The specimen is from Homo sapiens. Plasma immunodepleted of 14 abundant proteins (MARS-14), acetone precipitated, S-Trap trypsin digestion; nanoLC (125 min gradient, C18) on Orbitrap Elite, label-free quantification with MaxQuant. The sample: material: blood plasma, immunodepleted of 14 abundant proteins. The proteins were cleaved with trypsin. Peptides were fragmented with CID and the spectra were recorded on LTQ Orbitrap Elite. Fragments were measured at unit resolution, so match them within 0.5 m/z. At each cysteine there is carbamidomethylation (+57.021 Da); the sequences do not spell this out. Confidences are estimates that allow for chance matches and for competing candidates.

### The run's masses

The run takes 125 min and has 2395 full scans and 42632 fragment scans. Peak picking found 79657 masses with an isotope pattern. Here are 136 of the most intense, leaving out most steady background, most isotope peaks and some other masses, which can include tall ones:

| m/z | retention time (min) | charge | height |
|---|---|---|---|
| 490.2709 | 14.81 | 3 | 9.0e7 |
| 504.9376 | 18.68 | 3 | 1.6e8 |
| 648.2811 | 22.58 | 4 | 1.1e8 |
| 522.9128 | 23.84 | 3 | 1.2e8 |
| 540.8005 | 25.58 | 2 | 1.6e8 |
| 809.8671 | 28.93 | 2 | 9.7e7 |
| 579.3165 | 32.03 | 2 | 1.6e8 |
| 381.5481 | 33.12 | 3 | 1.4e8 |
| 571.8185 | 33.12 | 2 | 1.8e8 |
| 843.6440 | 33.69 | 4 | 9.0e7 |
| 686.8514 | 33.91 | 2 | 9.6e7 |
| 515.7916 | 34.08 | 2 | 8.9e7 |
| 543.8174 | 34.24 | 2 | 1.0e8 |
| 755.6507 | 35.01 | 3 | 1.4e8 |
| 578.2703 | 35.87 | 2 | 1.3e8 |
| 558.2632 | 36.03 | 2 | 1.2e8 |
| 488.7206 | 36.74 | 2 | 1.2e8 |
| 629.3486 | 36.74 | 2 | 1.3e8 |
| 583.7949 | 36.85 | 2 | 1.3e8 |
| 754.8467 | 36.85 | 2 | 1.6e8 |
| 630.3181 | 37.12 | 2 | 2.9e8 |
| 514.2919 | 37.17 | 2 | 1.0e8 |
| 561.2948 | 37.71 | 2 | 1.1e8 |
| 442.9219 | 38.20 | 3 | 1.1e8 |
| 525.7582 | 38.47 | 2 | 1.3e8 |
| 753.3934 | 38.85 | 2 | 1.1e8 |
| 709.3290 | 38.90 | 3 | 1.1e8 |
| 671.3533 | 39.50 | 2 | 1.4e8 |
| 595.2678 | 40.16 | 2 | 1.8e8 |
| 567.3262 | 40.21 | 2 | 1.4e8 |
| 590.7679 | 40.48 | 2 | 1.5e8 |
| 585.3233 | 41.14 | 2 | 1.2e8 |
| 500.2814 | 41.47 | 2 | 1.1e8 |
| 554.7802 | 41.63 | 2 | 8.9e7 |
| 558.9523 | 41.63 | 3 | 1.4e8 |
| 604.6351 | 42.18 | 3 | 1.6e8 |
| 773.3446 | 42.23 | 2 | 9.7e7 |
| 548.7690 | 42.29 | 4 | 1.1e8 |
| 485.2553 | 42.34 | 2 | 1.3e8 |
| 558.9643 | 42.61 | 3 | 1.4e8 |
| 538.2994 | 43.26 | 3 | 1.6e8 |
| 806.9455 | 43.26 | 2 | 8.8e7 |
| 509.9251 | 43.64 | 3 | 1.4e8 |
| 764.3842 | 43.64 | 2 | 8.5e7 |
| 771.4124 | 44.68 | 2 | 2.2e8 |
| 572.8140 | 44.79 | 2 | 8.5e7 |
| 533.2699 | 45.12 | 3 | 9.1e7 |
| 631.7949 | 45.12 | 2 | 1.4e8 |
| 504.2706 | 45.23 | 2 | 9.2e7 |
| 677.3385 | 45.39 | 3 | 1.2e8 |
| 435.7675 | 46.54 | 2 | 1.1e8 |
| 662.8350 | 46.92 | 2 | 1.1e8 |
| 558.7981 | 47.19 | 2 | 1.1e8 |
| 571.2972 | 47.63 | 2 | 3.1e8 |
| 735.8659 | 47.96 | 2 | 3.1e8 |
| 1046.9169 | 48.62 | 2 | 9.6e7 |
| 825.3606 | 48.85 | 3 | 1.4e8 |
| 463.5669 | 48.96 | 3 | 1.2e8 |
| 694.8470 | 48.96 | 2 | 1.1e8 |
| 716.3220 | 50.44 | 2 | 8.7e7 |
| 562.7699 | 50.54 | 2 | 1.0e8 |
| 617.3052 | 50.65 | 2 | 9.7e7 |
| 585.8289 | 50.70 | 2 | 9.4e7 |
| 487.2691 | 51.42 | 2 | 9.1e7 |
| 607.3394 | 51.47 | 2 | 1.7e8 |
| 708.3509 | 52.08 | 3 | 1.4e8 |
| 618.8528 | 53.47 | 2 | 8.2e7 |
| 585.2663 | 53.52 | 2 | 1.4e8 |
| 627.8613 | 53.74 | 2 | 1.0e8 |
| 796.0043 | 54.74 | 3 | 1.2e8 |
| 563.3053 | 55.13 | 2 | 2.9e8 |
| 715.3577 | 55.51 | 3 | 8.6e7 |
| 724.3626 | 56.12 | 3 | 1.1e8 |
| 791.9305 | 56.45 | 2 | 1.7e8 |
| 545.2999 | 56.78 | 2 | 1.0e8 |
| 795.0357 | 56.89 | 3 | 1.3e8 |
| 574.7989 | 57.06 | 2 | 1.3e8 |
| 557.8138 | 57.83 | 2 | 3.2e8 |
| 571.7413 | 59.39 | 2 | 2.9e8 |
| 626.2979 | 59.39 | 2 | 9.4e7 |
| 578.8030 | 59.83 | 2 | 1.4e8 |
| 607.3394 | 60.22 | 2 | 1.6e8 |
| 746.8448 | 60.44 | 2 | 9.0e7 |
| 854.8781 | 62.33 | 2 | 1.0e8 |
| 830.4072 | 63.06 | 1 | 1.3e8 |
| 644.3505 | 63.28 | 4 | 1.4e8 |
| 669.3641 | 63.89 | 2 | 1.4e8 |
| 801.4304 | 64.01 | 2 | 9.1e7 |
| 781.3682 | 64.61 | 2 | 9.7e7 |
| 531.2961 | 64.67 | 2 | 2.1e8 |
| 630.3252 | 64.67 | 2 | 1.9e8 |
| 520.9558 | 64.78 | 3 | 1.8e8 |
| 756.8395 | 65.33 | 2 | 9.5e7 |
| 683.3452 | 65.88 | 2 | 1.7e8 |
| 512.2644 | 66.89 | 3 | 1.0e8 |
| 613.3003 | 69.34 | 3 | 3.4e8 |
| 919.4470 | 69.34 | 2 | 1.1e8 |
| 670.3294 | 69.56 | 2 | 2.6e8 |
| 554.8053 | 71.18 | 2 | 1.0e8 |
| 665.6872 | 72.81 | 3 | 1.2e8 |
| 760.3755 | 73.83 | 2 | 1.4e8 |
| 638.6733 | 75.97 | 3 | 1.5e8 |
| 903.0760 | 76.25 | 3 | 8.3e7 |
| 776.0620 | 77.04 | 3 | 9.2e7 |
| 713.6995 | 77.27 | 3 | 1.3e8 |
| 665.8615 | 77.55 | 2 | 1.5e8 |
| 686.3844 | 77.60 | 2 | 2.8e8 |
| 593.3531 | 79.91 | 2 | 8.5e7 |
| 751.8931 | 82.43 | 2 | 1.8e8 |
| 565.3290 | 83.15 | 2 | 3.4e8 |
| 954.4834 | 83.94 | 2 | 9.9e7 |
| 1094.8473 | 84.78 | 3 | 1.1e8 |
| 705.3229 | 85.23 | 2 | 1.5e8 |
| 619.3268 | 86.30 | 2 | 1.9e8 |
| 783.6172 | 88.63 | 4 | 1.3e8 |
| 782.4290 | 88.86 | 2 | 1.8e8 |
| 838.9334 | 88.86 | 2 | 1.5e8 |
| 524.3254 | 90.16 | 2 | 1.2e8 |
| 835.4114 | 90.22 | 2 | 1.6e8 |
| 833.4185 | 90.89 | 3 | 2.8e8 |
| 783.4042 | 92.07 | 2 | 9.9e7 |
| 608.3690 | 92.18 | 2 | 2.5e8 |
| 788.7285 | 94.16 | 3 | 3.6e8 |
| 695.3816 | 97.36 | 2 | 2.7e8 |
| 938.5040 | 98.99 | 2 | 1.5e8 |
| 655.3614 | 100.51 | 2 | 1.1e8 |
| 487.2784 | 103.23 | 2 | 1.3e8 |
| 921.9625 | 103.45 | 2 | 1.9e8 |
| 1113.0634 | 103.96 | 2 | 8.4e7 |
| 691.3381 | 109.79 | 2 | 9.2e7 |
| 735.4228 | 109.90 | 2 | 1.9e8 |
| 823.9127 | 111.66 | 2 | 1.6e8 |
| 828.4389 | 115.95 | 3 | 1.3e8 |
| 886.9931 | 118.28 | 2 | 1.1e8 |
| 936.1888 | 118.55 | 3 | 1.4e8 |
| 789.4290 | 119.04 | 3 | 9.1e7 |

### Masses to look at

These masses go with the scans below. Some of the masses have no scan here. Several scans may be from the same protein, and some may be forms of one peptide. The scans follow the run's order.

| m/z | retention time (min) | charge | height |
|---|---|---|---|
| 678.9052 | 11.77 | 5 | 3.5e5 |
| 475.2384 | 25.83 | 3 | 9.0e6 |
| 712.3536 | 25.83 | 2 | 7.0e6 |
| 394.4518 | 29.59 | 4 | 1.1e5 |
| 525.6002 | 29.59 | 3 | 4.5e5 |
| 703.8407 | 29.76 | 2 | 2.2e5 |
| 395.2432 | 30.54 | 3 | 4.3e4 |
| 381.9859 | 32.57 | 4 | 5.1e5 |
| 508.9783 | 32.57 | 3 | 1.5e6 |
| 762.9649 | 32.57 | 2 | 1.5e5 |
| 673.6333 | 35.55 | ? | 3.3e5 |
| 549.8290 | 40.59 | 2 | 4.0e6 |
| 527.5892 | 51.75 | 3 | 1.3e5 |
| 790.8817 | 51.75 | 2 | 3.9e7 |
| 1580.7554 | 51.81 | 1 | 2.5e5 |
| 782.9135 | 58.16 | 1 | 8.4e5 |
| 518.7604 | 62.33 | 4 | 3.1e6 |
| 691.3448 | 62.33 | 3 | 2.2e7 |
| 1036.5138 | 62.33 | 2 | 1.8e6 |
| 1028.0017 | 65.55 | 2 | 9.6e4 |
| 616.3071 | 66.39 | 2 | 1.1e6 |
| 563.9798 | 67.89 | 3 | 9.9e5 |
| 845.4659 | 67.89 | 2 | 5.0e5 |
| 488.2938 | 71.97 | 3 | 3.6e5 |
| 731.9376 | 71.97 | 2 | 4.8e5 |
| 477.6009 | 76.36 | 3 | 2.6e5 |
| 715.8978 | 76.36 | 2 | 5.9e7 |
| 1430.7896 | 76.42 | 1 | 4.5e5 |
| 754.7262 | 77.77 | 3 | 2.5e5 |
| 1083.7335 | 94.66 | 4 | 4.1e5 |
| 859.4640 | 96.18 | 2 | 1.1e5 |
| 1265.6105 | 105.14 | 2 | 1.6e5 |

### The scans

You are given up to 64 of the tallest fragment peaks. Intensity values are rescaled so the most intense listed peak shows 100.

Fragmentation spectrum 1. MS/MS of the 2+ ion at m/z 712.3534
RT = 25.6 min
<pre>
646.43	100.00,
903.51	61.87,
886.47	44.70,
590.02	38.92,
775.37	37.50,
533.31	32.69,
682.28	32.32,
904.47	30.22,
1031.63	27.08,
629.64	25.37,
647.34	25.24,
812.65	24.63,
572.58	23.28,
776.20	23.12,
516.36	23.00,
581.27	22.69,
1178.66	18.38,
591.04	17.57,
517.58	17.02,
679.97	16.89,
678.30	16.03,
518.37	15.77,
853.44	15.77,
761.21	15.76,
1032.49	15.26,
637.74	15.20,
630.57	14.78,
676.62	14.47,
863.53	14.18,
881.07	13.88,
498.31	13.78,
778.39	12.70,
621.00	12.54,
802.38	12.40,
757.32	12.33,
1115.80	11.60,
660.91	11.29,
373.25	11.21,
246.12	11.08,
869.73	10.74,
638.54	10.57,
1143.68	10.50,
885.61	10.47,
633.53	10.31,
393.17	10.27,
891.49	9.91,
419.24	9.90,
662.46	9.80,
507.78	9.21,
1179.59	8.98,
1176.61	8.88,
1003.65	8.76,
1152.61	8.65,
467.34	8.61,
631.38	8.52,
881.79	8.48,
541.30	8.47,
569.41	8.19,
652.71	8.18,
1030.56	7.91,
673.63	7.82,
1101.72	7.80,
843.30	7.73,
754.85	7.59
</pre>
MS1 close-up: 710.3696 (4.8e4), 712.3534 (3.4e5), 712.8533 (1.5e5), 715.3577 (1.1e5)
Peaks accounted for:
m/z 419.24: y4
m/z 533.31: y5 +N
m/z 646.43: y6 +L
m/z 775.37: y7 +E
m/z 903.51: y8 +Q
m/z 1031.63: y9 +K
m/z 1178.66: y10 +F
m/z 590.02: y10^2
m/z 246.12: b2 +MN
m/z 393.17: b3 +F
m/z 778.39: b6 +KQE
m/z 891.49: b7 +L
m/z 1176.61: b10 +NGN
m/z 886.47: y8-NH3
m/z 863.53: a7
m/z 516.36: y9^2 or y5-NH3
m/z 647.34: y6 13C
m/z 776.20: y7 13C
m/z 904.47: y8 13C
m/z 1032.49: y9 13C
m/z 1179.59: y10 13C
Matches:
#1 MNFKQELNGNTK: very strong

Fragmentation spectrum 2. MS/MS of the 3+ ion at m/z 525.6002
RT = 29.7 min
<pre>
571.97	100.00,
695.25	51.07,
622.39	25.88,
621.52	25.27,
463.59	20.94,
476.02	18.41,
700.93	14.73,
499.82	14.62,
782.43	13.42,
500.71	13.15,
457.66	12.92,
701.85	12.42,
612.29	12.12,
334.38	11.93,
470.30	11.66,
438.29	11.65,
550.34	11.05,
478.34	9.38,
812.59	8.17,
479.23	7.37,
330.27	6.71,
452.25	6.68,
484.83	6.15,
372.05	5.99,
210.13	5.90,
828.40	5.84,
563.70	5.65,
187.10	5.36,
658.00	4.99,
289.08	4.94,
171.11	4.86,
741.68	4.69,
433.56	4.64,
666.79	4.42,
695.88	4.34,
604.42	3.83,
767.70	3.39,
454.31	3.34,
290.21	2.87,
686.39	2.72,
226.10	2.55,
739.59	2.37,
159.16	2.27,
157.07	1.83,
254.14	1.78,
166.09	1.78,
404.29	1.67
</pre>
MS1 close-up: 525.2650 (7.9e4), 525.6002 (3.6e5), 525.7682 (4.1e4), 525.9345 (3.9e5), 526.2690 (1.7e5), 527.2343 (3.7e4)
Peaks accounted for:
m/z 476.02: y3 +WDR
m/z 604.42: y4 +K
m/z 828.40: y6 +SH
m/z 571.97: y8^2 +WK
m/z 621.52: y9^2 +V
m/z 695.25: y10^2 +F
m/z 463.59: y10^3
m/z 187.10: b2 +GE
m/z 334.38: b3 +F
m/z 550.34: b9^2
m/z 700.93: b11^2 +WD
m/z 157.07: y1-H2O
m/z 612.29: y9-H2O^2
Matches:
#1 GEFVWKSHKWDR: very strong

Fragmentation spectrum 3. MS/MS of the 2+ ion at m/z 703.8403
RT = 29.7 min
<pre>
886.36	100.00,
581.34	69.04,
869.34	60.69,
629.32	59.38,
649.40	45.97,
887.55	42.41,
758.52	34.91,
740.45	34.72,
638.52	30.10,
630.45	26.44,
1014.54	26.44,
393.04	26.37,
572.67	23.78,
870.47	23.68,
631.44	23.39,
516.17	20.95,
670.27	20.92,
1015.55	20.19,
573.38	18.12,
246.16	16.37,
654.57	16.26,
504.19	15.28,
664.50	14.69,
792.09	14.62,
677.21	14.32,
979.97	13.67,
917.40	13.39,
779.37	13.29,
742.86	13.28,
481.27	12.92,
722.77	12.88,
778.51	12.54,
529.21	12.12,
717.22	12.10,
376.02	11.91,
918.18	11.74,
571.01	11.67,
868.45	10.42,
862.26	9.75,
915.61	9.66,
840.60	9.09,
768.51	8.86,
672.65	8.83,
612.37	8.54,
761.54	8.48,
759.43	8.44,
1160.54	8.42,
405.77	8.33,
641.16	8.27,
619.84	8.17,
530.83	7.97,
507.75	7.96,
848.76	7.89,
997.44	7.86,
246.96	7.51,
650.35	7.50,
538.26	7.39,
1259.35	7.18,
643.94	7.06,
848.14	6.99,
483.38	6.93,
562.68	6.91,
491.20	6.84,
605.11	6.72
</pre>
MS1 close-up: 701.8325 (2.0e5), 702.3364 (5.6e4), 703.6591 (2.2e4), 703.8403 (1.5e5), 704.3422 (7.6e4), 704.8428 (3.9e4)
Peaks accounted for:
m/z 516.17: y5
m/z 629.32: y6 +L
m/z 758.52: y7 +E
m/z 886.36: y8 +Q
m/z 1014.54: y9 +K
m/z 507.75: y9^2
m/z 581.34: y10^2 +F
m/z 638.52: y11^2 +N
m/z 246.16: b2 +MN
m/z 393.04: b3 +F
m/z 649.40: b5 +KQ
m/z 778.51: b6 +E
m/z 612.37: y6-NH3
m/z 868.45: y8-H2O
m/z 997.44: y9-NH3
m/z 376.02: b3-NH3
m/z 504.19: b4-NH3
m/z 630.45: y6 13C
m/z 650.35: b5 13C
m/z 759.43: y7 13C
m/z 887.55: y8 13C
m/z 1015.55: y9 13C
Matches:
#1 MNFKQELNGN(-17.03)TK: very weak
#2 MNFKQELN(-17.03)GNTK: very weak
Positional isomers that this scan does not fully resolve.

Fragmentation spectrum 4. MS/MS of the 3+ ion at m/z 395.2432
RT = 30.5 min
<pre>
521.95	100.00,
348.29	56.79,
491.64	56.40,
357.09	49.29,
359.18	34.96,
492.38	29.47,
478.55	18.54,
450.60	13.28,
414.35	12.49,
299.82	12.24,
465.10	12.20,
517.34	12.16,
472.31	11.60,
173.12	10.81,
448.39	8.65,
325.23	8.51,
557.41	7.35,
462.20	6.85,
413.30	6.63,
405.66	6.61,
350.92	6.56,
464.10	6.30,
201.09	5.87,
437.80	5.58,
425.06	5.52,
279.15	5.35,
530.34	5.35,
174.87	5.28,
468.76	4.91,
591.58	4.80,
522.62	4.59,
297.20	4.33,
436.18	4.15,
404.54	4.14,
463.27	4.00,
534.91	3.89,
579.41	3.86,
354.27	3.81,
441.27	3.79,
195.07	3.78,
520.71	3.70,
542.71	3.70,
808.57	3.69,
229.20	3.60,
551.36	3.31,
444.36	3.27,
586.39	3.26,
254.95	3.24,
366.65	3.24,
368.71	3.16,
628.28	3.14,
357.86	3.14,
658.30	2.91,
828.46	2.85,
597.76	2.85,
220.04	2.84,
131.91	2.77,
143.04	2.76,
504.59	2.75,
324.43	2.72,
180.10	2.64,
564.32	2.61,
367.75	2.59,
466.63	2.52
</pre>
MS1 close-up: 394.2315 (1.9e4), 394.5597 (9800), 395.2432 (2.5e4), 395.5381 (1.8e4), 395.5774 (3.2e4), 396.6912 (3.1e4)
Peaks accounted for:
m/z 359.18: y3 +PSR
m/z 472.31: y4 +I
m/z 414.35: y7^2 +NIK
m/z 478.55: y8^2 +K
m/z 534.91: y9^2 +L
m/z 229.20: b2 +DL
Matches:
#1 DLKNIKIPSR: very strong

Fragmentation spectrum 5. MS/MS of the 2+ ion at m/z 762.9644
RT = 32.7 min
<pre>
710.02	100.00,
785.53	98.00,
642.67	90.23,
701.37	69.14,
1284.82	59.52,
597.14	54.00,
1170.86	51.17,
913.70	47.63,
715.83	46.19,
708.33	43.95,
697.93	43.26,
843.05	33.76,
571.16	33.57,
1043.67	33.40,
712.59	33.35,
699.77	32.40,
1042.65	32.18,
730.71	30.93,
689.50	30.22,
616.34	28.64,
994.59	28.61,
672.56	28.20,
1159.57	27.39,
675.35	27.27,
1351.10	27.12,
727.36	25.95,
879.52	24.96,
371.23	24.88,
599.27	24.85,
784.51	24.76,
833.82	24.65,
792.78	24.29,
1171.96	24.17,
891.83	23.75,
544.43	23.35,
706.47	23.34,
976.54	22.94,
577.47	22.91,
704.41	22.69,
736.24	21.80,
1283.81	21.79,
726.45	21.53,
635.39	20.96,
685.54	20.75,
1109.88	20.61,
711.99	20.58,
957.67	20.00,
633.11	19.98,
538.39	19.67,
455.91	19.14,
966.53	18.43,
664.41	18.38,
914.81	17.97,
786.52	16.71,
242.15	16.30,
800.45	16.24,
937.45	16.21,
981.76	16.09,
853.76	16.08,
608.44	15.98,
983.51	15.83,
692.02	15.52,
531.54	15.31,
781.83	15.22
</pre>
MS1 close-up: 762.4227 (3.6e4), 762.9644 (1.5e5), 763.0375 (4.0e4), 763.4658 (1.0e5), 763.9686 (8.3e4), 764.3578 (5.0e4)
Peaks accounted for:
m/z 544.43: y4
m/z 672.56: y5 +Q
m/z 785.53: y6 +L
m/z 913.70: y7 +K
m/z 1042.65: y8 +E
m/z 1170.86: y9 +Q
m/z 1283.81: y10 +I
m/z 642.67: y10^2
m/z 706.47: y11^2 +Q
m/z 242.15: b2 +IQ
m/z 853.76: b7
m/z 981.76: b8 +Q
m/z 1109.88: b9 +Q
m/z 1351.10: b11 +LK
m/z 786.52: y6 13C
m/z 914.81: y7 13C
m/z 1171.96: y9 13C
Matches:
#1 IQIQEKLQQLKR: very strong

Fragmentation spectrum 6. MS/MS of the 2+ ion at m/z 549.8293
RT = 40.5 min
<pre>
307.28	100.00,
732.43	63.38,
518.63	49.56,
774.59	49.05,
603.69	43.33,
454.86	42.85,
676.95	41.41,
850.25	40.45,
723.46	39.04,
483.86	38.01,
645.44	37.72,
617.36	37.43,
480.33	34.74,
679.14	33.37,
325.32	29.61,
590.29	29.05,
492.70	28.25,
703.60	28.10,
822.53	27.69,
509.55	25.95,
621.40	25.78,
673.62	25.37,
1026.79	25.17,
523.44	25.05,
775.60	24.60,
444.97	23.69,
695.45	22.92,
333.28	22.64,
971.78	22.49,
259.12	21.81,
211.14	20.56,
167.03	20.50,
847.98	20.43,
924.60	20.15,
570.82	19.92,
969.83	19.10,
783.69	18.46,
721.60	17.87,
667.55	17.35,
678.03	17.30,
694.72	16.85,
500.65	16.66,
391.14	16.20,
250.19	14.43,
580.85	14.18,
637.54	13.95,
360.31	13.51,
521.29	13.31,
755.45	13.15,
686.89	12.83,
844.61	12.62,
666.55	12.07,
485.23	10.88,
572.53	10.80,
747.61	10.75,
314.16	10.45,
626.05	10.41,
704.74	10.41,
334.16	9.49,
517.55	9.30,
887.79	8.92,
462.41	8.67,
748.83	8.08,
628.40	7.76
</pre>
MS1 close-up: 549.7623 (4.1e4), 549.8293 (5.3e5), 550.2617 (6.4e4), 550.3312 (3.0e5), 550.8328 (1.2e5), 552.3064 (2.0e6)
Peaks accounted for:
m/z 333.28: y3 +SVK
m/z 462.41: y4 +E
m/z 590.29: y5 +K
m/z 703.60: y6 +L
m/z 774.59: y7 +A
m/z 887.79: y8 +L
m/z 325.32: b3 +NPL
m/z 509.55: b5 +AL
m/z 637.54: b6 +K
m/z 307.28: b3-H2O
m/z 704.74: y6 13C
m/z 775.60: y7 13C
Matches:
#1 NPLALKESVK: very strong

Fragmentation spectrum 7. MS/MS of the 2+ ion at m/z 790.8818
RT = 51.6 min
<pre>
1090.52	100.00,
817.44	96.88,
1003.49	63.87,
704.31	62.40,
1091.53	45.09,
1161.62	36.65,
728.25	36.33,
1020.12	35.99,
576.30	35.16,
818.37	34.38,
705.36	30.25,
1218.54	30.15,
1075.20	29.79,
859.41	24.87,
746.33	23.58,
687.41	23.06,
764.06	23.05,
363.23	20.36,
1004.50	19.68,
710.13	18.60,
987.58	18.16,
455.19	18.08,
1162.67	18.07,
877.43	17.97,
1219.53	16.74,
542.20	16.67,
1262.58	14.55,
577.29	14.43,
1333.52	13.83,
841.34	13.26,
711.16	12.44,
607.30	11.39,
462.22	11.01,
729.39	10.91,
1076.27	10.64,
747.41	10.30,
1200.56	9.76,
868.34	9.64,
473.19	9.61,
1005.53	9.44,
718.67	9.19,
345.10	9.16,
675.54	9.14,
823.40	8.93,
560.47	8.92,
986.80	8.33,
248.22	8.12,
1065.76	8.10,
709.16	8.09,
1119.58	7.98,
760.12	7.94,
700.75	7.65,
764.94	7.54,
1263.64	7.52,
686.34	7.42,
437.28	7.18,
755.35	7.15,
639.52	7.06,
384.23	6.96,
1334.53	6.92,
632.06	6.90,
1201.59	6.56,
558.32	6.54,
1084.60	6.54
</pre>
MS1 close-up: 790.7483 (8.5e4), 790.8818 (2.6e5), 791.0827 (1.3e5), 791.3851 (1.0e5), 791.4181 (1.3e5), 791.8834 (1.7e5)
Peaks accounted for:
m/z 248.22: y2 +TK
m/z 363.23: y3 +D
m/z 462.22: y4 +V
m/z 576.30: y5 +N
m/z 704.31: y6 +Q
m/z 817.44: y7 +I
m/z 1003.49: y8 +W
m/z 1090.52: y9 +S
m/z 1161.62: y10 +A
m/z 1262.58: y11 +T
m/z 632.06: y11^2
m/z 675.54: y12^2 +S
m/z 877.43: b9
m/z 1119.58: b11 +QN
m/z 1218.54: b12 +V
m/z 1333.52: b13 +D
m/z 345.10: y3-H2O
m/z 558.32: y5-H2O
m/z 686.34: y6-H2O
m/z 687.41: y6-NH3
m/z 473.19: b6-H2O
m/z 746.33: b8-H2O
m/z 859.41: b9-H2O
m/z 1200.56: b12-H2O
m/z 577.29: y5 13C
m/z 705.36: y6 13C
m/z 747.41: b8-H2O 13C
m/z 818.37: y7 13C
m/z 1004.50: y8 13C
m/z 1091.53: y9 13C
m/z 1162.67: y10 13C
m/z 1219.53: b12 13C
m/z 1263.64: y11 13C
m/z 1334.53: b13 13C
Matches:
#1 SGSSTASWIQNVDTK: very strong

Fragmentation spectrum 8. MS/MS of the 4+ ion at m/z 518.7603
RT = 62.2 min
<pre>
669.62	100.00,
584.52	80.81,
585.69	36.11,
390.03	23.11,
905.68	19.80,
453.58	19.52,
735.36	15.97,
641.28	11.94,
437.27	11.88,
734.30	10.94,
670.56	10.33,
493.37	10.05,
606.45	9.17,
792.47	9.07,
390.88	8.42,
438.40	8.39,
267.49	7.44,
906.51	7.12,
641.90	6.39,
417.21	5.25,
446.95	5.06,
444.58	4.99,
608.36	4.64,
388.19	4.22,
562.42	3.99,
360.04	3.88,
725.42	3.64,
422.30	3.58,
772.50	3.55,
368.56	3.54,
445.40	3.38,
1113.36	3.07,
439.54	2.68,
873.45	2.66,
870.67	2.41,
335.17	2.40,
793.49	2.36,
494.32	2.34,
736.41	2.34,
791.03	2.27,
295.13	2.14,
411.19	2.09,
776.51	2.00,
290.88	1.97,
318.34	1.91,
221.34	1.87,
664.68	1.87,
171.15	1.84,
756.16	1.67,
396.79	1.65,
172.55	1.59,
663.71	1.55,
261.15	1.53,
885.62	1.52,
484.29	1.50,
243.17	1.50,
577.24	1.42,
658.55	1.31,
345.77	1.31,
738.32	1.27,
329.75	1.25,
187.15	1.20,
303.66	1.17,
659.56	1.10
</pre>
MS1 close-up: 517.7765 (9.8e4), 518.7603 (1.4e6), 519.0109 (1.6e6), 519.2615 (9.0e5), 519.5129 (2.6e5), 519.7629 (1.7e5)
Peaks accounted for:
m/z 772.50: y7
m/z 873.45: y8 +T
m/z 437.27: y8^2
m/z 584.52: y10^2 +FF
m/z 390.03: y10^3
m/z 669.62: y12^2 +GL
m/z 734.30: y13^2 +E
m/z 493.37: b4
m/z 606.45: b5 +L
m/z 735.36: b6 +E
m/z 792.47: b7 +G
m/z 905.68: b8 +L
m/z 453.58: b8^2
m/z 641.90: b11-H2O^2
m/z 641.28: y11^2 or y6-NH3
m/z 494.32: b4 13C
m/z 793.49: b7 13C
m/z 906.51: b8 13C
Matches:
#1 NHLQLEGLFFTNGEHTSK: very strong

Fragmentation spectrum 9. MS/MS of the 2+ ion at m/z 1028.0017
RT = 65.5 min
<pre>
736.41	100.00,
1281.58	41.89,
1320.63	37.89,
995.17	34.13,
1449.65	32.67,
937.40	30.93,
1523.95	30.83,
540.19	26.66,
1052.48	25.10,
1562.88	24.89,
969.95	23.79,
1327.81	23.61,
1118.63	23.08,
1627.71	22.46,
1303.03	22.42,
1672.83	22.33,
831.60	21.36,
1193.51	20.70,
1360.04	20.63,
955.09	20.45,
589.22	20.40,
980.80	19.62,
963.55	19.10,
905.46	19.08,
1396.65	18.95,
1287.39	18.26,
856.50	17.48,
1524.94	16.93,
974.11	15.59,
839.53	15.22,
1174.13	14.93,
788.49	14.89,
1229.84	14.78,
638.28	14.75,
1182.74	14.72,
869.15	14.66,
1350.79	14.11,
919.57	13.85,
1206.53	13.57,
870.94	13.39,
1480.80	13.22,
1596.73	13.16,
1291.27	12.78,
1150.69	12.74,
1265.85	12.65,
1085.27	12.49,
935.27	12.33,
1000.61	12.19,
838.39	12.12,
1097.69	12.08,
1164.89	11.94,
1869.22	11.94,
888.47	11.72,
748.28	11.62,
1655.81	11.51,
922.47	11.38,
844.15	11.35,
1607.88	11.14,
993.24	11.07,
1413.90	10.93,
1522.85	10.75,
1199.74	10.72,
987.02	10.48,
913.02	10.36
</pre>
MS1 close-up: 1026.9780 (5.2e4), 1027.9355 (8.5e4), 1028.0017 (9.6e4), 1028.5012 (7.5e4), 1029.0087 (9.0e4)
Peaks accounted for: no assignments
Matches: not identified

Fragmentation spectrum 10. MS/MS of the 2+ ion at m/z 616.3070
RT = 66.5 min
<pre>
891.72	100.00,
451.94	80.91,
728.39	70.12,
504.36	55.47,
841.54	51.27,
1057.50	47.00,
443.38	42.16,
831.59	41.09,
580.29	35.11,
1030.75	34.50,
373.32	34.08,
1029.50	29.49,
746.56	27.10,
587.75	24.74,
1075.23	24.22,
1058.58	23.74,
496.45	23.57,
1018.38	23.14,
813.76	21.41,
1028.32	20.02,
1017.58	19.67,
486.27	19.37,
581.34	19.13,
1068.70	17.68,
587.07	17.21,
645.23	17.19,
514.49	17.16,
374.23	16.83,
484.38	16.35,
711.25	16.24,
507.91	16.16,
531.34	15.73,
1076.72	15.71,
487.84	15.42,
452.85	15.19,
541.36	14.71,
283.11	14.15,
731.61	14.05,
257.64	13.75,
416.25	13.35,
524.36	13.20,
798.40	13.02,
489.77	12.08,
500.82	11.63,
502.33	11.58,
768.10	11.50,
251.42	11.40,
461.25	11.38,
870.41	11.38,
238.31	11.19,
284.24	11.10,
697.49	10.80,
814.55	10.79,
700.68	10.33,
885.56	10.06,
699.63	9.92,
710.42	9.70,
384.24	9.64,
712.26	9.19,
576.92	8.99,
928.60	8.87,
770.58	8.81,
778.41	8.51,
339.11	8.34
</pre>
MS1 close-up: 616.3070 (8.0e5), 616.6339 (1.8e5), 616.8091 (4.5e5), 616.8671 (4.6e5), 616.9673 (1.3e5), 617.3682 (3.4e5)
Peaks accounted for:
m/z 504.36: y4
m/z 746.56: y6 +EL
m/z 451.94: y7^2 +R
m/z 1017.58: y8 +D
m/z 486.27: b3 +(+27.99)-WDR
m/z 728.39: b5 +EL
m/z 841.54: b6 +I
m/z 928.60: b7 +S
m/z 1057.50: b8 +E
m/z 885.56: y7-NH3
m/z 710.42: b5-H2O
m/z 1058.58: b8 13C
Matches:
#1 (+27.99)-WDRELISER: moderate

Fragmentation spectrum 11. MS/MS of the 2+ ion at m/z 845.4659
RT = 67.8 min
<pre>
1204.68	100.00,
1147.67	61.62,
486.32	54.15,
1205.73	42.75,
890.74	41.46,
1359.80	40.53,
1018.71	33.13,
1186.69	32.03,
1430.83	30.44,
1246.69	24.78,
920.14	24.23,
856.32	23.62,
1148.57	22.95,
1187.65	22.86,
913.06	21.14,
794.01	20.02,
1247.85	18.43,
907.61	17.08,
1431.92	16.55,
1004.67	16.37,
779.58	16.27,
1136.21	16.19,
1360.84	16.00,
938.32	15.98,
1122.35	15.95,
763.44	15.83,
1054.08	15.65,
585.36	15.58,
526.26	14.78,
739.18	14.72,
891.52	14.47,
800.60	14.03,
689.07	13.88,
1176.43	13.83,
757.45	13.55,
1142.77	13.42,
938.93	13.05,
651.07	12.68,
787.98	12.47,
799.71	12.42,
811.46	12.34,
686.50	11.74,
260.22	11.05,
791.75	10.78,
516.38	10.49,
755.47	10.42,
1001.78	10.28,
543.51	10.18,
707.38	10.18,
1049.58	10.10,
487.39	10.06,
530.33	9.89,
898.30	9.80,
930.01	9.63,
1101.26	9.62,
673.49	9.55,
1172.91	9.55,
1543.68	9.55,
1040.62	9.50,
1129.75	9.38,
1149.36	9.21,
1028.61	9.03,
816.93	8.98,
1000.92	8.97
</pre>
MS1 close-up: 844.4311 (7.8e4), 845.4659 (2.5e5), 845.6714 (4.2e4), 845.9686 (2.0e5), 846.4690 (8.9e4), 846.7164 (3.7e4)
Peaks accounted for:
m/z 486.32: y4
m/z 585.36: y5 +V
m/z 686.50: y6 +T
m/z 890.74: y8 +GF
m/z 1018.71: y9 +Q
m/z 1147.67: y10 +E
m/z 1246.69: y11 +V
m/z 1359.80: y12 +L
m/z 1430.83: y13 +A
m/z 543.51: b5
m/z 800.60: b7 +EQ
m/z 1004.67: b9 +GF
m/z 1204.68: b11 +TV
m/z 526.26: b5-NH3
m/z 1186.69: b11-H2O
m/z 260.22: b2 or y2
m/z 487.39: y4 13C
m/z 1148.57: y10 13C
m/z 1205.73: b11 13C
m/z 1247.85: y11 13C
m/z 1360.84: y12 13C
m/z 1431.92: y13 13C
Matches:
#1 MKALVEQGFTVPEIK: very strong

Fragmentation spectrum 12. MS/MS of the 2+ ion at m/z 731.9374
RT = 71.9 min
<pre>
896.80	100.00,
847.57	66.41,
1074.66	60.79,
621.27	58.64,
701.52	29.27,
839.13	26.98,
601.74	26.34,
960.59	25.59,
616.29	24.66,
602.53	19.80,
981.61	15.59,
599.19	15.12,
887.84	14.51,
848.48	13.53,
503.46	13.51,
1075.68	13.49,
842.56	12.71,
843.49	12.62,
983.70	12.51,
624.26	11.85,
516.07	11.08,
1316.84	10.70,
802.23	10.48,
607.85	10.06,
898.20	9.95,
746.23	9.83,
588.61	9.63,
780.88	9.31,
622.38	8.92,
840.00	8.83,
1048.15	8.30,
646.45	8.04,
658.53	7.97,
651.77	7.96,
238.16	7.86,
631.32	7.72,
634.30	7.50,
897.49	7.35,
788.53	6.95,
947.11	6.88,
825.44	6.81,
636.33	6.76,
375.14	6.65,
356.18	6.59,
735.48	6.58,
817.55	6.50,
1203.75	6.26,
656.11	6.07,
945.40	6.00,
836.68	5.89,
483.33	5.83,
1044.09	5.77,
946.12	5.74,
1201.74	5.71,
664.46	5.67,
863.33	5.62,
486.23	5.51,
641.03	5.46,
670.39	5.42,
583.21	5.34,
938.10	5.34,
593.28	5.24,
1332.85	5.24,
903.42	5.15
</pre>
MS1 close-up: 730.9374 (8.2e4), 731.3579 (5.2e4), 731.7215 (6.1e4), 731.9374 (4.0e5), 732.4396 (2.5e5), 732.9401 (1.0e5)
Peaks accounted for:
m/z 621.27: y5
m/z 847.57: y7 +IL
m/z 960.59: y8 +I
m/z 1074.66: y9 +N
m/z 658.53: y11^2 +LK
m/z 503.46: b4
m/z 616.29: b5 +I
m/z 842.56: b7 +IL
m/z 1201.74: b10 +PVY
m/z 1316.84: b11 +D
m/z 486.23: b4-NH3
m/z 599.19: b5-NH3
m/z 825.44: b7-NH3
m/z 588.61: a5
m/z 701.52: a6
m/z 601.74: y10^2 or b10^2
m/z 622.38: y5 13C
m/z 848.48: y7 13C
m/z 1075.68: y9 13C
Matches:
#1 FLKNIILPVYDK: very strong

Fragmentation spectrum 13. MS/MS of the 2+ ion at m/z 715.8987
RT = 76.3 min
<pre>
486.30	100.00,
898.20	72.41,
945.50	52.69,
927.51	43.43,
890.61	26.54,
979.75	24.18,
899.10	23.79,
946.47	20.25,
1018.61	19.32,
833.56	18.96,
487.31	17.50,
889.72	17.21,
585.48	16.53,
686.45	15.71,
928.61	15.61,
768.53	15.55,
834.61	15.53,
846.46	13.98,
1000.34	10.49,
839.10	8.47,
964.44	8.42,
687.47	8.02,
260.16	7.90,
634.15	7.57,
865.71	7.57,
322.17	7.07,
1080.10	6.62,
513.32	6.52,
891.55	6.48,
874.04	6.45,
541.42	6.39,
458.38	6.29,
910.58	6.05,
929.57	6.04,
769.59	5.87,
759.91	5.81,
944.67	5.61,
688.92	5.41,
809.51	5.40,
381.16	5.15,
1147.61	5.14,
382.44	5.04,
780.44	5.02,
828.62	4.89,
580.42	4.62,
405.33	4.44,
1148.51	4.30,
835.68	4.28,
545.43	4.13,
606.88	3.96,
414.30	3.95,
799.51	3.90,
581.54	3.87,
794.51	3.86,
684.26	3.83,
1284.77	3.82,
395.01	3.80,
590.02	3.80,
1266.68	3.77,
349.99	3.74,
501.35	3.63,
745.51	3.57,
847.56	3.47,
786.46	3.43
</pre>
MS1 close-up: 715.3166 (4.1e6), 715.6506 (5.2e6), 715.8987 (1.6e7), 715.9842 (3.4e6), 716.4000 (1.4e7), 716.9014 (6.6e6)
Relative to scan 11, this peptide measures about 259.13 Da lighter. Recurring here: that scan's y4, y5, y6, y8, y9 and y10. Shifted by that mass: that scan's b7 to 541.42 (b5 here), b9 to 745.51 (b7 here), b11 to 945.50 (b9 here).
Peaks accounted for:
m/z 260.16: y2 +IK
m/z 486.30: y4 +PE
m/z 585.48: y5 +V
m/z 686.45: y6 +T
m/z 833.56: y7 +F
m/z 890.61: y8 +G
m/z 1018.61: y9 +Q
m/z 1147.61: y10 +E
m/z 541.42: b5
m/z 745.51: b7 +GF
m/z 846.46: b8 +T
m/z 945.50: b9 +V
m/z 1284.77: b12 +PEI
m/z 580.42: b6-H2O
m/z 927.51: b9-H2O
m/z 1266.68: b12-H2O
m/z 513.32: a5
m/z 487.31: y4 13C
m/z 687.47: y6 13C
m/z 847.56: b8 13C
m/z 891.55: y8 13C
m/z 928.61: b9-H2O 13C
m/z 946.47: b9 13C
m/z 1148.51: y10 13C
Matches:
#1 ALVEQGFTVPEIK: very strong

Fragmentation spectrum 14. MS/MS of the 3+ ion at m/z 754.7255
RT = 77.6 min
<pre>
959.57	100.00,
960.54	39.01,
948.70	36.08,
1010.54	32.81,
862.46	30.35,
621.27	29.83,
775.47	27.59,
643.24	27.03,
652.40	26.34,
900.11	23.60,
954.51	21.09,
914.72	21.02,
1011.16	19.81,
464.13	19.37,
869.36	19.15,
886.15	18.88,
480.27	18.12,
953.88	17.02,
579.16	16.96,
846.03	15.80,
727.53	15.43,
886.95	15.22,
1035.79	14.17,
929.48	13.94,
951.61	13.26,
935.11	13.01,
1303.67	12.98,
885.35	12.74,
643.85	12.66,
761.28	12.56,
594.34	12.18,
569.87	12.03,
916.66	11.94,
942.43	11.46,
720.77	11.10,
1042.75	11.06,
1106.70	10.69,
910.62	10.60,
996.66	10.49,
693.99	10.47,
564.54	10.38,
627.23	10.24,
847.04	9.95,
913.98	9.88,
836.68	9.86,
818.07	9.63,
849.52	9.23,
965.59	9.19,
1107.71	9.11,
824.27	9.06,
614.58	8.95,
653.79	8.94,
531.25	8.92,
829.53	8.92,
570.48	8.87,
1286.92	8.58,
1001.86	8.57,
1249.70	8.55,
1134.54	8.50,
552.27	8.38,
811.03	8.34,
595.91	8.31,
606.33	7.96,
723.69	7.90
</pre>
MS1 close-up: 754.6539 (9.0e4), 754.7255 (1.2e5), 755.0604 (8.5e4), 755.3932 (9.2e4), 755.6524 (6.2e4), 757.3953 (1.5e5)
Peaks accounted for:
m/z 464.13: y4
m/z 775.47: y7 +PVD
m/z 862.46: y8 +S
m/z 959.57: y9 +P
m/z 480.27: y9^2
m/z 1106.70: y10 +F
m/z 846.03: y14^2
m/z 910.62: y15^2 +E
m/z 1010.54: y17^2 +IS
m/z 1042.75: b8
m/z 1303.67: b10 +NF
m/z 652.40: b10^2
m/z 900.11: b15^2
m/z 579.16: y5 or b9^2
m/z 960.54: y9 13C
m/z 1107.71: y10 13C
Matches:
#1 ELISERWKNFPSPVDAAFR: very strong

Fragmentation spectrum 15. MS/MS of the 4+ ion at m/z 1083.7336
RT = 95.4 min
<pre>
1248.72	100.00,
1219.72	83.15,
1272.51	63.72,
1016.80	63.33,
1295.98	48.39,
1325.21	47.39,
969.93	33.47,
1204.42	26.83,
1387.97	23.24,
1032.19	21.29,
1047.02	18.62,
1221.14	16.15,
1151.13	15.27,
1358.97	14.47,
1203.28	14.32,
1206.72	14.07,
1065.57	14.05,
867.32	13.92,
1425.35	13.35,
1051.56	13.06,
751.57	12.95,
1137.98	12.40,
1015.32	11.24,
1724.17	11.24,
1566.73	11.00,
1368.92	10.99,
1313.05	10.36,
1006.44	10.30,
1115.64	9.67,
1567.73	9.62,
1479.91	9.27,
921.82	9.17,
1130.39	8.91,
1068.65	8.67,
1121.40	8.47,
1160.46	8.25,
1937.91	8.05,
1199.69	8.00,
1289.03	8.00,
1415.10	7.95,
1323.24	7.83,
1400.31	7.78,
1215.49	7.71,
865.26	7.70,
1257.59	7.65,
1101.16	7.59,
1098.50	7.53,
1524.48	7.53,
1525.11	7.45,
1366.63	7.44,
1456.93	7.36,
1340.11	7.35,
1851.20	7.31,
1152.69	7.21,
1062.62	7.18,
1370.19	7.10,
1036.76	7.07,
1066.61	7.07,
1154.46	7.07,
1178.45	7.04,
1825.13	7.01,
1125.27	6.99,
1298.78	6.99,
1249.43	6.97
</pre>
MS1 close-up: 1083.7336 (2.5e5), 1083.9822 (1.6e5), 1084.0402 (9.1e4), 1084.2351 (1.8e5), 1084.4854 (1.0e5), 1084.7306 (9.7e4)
Peaks accounted for:
m/z 1415.10: y23^2
m/z 1566.73: y26^2 +GMD
m/z 1219.72: y32^3
m/z 1248.72: y33^3 +S
m/z 1272.51: y34^3 +A
m/z 1295.98: y35^3 +A
m/z 1325.21: y36^3 +S
m/z 1358.97: y37^3 +T
m/z 1425.35: y39^3 +IS
m/z 1199.69: b14
m/z 1387.97: y38^3 or b16
Matches:
#1 GISTSAASPAVGTVGMDMDEDDDFSKWNFYYSPQSSPDKK at M+1: very weak

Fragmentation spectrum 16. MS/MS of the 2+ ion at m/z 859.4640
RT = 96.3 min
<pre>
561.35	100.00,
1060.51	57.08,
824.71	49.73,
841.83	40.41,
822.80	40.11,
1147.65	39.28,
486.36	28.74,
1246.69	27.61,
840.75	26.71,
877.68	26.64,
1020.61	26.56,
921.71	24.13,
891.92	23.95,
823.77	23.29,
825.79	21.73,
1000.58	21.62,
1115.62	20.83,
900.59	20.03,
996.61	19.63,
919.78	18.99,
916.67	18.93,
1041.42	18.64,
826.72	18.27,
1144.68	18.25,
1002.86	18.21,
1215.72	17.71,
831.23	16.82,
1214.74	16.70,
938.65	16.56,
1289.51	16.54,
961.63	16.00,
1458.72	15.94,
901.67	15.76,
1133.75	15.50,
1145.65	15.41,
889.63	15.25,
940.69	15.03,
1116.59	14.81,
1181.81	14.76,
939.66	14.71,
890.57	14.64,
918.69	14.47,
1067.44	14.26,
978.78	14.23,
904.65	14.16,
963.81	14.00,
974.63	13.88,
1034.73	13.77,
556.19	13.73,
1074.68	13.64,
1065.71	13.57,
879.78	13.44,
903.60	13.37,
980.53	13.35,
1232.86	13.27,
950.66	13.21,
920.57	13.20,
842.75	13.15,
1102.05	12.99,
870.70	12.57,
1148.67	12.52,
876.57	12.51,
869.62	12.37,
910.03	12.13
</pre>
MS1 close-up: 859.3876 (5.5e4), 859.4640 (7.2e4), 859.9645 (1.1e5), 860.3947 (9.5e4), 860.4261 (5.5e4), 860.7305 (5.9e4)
Peaks accounted for:
m/z 486.36: y4
m/z 1147.65: y10
m/z 1246.69: y11 +V
m/z 1133.75: b10
m/z 1232.86: b11 +V
m/z 1458.72: b13 +PE
m/z 1000.58: y9-H2O
m/z 1115.62: b10-H2O
m/z 1214.74: b11-H2O
m/z 1215.72: b11-NH3
m/z 1148.67: y10 13C
Matches:
#1 (+27.99)-MKALVEQGFTVPEIK: very weak

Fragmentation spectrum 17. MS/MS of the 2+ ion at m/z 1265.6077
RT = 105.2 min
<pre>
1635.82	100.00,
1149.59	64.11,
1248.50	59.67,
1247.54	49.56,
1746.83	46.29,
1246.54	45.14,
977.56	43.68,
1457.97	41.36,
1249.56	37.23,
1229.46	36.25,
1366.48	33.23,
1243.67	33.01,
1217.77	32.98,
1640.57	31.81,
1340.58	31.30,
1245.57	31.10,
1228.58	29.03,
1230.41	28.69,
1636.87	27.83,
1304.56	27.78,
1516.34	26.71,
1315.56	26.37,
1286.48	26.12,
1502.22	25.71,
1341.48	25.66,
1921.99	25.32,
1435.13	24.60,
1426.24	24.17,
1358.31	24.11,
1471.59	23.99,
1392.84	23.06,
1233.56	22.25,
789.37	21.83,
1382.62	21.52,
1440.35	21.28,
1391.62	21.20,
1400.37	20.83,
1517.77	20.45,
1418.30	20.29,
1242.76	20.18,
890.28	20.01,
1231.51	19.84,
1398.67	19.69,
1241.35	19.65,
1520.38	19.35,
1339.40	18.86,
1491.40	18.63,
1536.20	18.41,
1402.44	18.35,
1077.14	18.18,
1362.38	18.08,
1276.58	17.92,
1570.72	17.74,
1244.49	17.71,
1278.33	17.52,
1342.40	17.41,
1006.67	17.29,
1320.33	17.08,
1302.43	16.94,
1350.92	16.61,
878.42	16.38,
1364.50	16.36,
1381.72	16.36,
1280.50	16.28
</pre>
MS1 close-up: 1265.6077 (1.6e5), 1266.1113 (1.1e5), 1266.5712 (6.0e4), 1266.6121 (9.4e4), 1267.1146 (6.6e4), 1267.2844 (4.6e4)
Peaks accounted for:
m/z 789.37: y7
m/z 890.28: y8 +T
m/z 977.56: y9 +S
m/z 1149.59: y11 +TA
m/z 1391.62: y13 +EI
m/z 1635.82: y15 +PF
m/z 1921.99: y18 +SAQ
m/z 1381.72: b12
m/z 878.42: b8-NH3
m/z 1636.87: y15 13C
Matches:
#1 NSLFFSAQPFEITASTNN(+0.98)EGNLK: very weak
#2 NSLFFSAQPFEITASTNNEGN(+0.98)LK: very weak
#3 NSLFFSAQPFEITASTN(+0.98)NEGNLK: very weak
Positional isomers that this scan does not fully resolve.

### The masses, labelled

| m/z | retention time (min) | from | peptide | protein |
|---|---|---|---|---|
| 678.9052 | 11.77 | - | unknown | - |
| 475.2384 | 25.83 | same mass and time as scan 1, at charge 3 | MNFKQELNGNTK | APOB |
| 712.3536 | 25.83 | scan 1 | MNFKQELNGNTK | APOB |
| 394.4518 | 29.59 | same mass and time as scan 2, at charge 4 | GEFVWKSHKWDR | HPX |
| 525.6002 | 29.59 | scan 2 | GEFVWKSHKWDR | HPX |
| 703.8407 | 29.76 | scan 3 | MNFKQELNGN(-17.03)TK (only a guess) | APOB, if the peptide is right |
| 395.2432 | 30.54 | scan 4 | DLKNIKIPSR | APOB |
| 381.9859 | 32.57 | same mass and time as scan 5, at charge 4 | IQIQEKLQQLKR | APOB |
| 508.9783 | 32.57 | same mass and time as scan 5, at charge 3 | IQIQEKLQQLKR | APOB |
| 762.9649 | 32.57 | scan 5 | IQIQEKLQQLKR | APOB |
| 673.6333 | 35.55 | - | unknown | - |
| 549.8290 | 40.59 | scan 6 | NPLALKESVK | APOB |
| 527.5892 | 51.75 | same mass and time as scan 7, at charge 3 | SGSSTASWIQNVDTK | APOB |
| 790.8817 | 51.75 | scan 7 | SGSSTASWIQNVDTK | APOB |
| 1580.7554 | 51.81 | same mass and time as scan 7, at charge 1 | SGSSTASWIQNVDTK | APOB |
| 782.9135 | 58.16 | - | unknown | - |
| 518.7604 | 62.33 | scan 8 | NHLQLEGLFFTNGEHTSK | APOB |
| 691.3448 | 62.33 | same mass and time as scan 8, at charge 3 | NHLQLEGLFFTNGEHTSK | APOB |
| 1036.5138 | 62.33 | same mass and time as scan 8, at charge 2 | NHLQLEGLFFTNGEHTSK | APOB |
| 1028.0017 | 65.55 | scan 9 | unknown | - |
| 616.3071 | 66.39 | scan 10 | (+27.99)-WDRELISER (uncertain) | HPX, if the peptide is right |
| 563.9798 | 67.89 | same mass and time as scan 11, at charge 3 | MKALVEQGFTVPEIK | APOB |
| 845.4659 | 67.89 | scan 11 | MKALVEQGFTVPEIK | APOB |
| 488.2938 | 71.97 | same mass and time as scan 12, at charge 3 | FLKNIILPVYDK | APOB |
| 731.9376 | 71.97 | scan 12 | FLKNIILPVYDK | APOB |
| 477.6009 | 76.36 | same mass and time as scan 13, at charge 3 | ALVEQGFTVPEIK | APOB |
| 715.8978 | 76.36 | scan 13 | ALVEQGFTVPEIK | APOB |
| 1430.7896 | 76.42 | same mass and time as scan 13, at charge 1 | ALVEQGFTVPEIK | APOB |
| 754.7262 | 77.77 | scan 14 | ELISERWKNFPSPVDAAFR | HPX |
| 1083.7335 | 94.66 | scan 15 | GISTSAASPAVGTVGMDMDEDDDFSKWNFYYSPQSSPDKK at M+1 (only a guess) | APOB, if the peptide is right |
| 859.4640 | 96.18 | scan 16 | (+27.99)-MKALVEQGFTVPEIK (only a guess) | APOB, if the peptide is right |
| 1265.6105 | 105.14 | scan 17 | NSLFFSAQPFEITASTNN(+0.98)EGNLK (only a guess) | APOB, if the peptide is right |

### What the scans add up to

- Scans 1, 4, 5, 6, 7, 8, 11, 12 and 13: 9 peptides of Apolipoprotein B-100 (APOB, P04114). These scans cover residues 2241-2255, 2260-2271, 2577-2591, 2635-2644, 2820-2829, 3438-3449, 3569-3586 and 3671-3682 of its 4563 residues. Scans 3, 15, 16 and 17 may belong here too.
- Scans 2 and 14: 2 peptides of Hemopexin (HPX, P02790). These scans cover residues 72-102 of its 462 residues. Scan 10 may belong here too.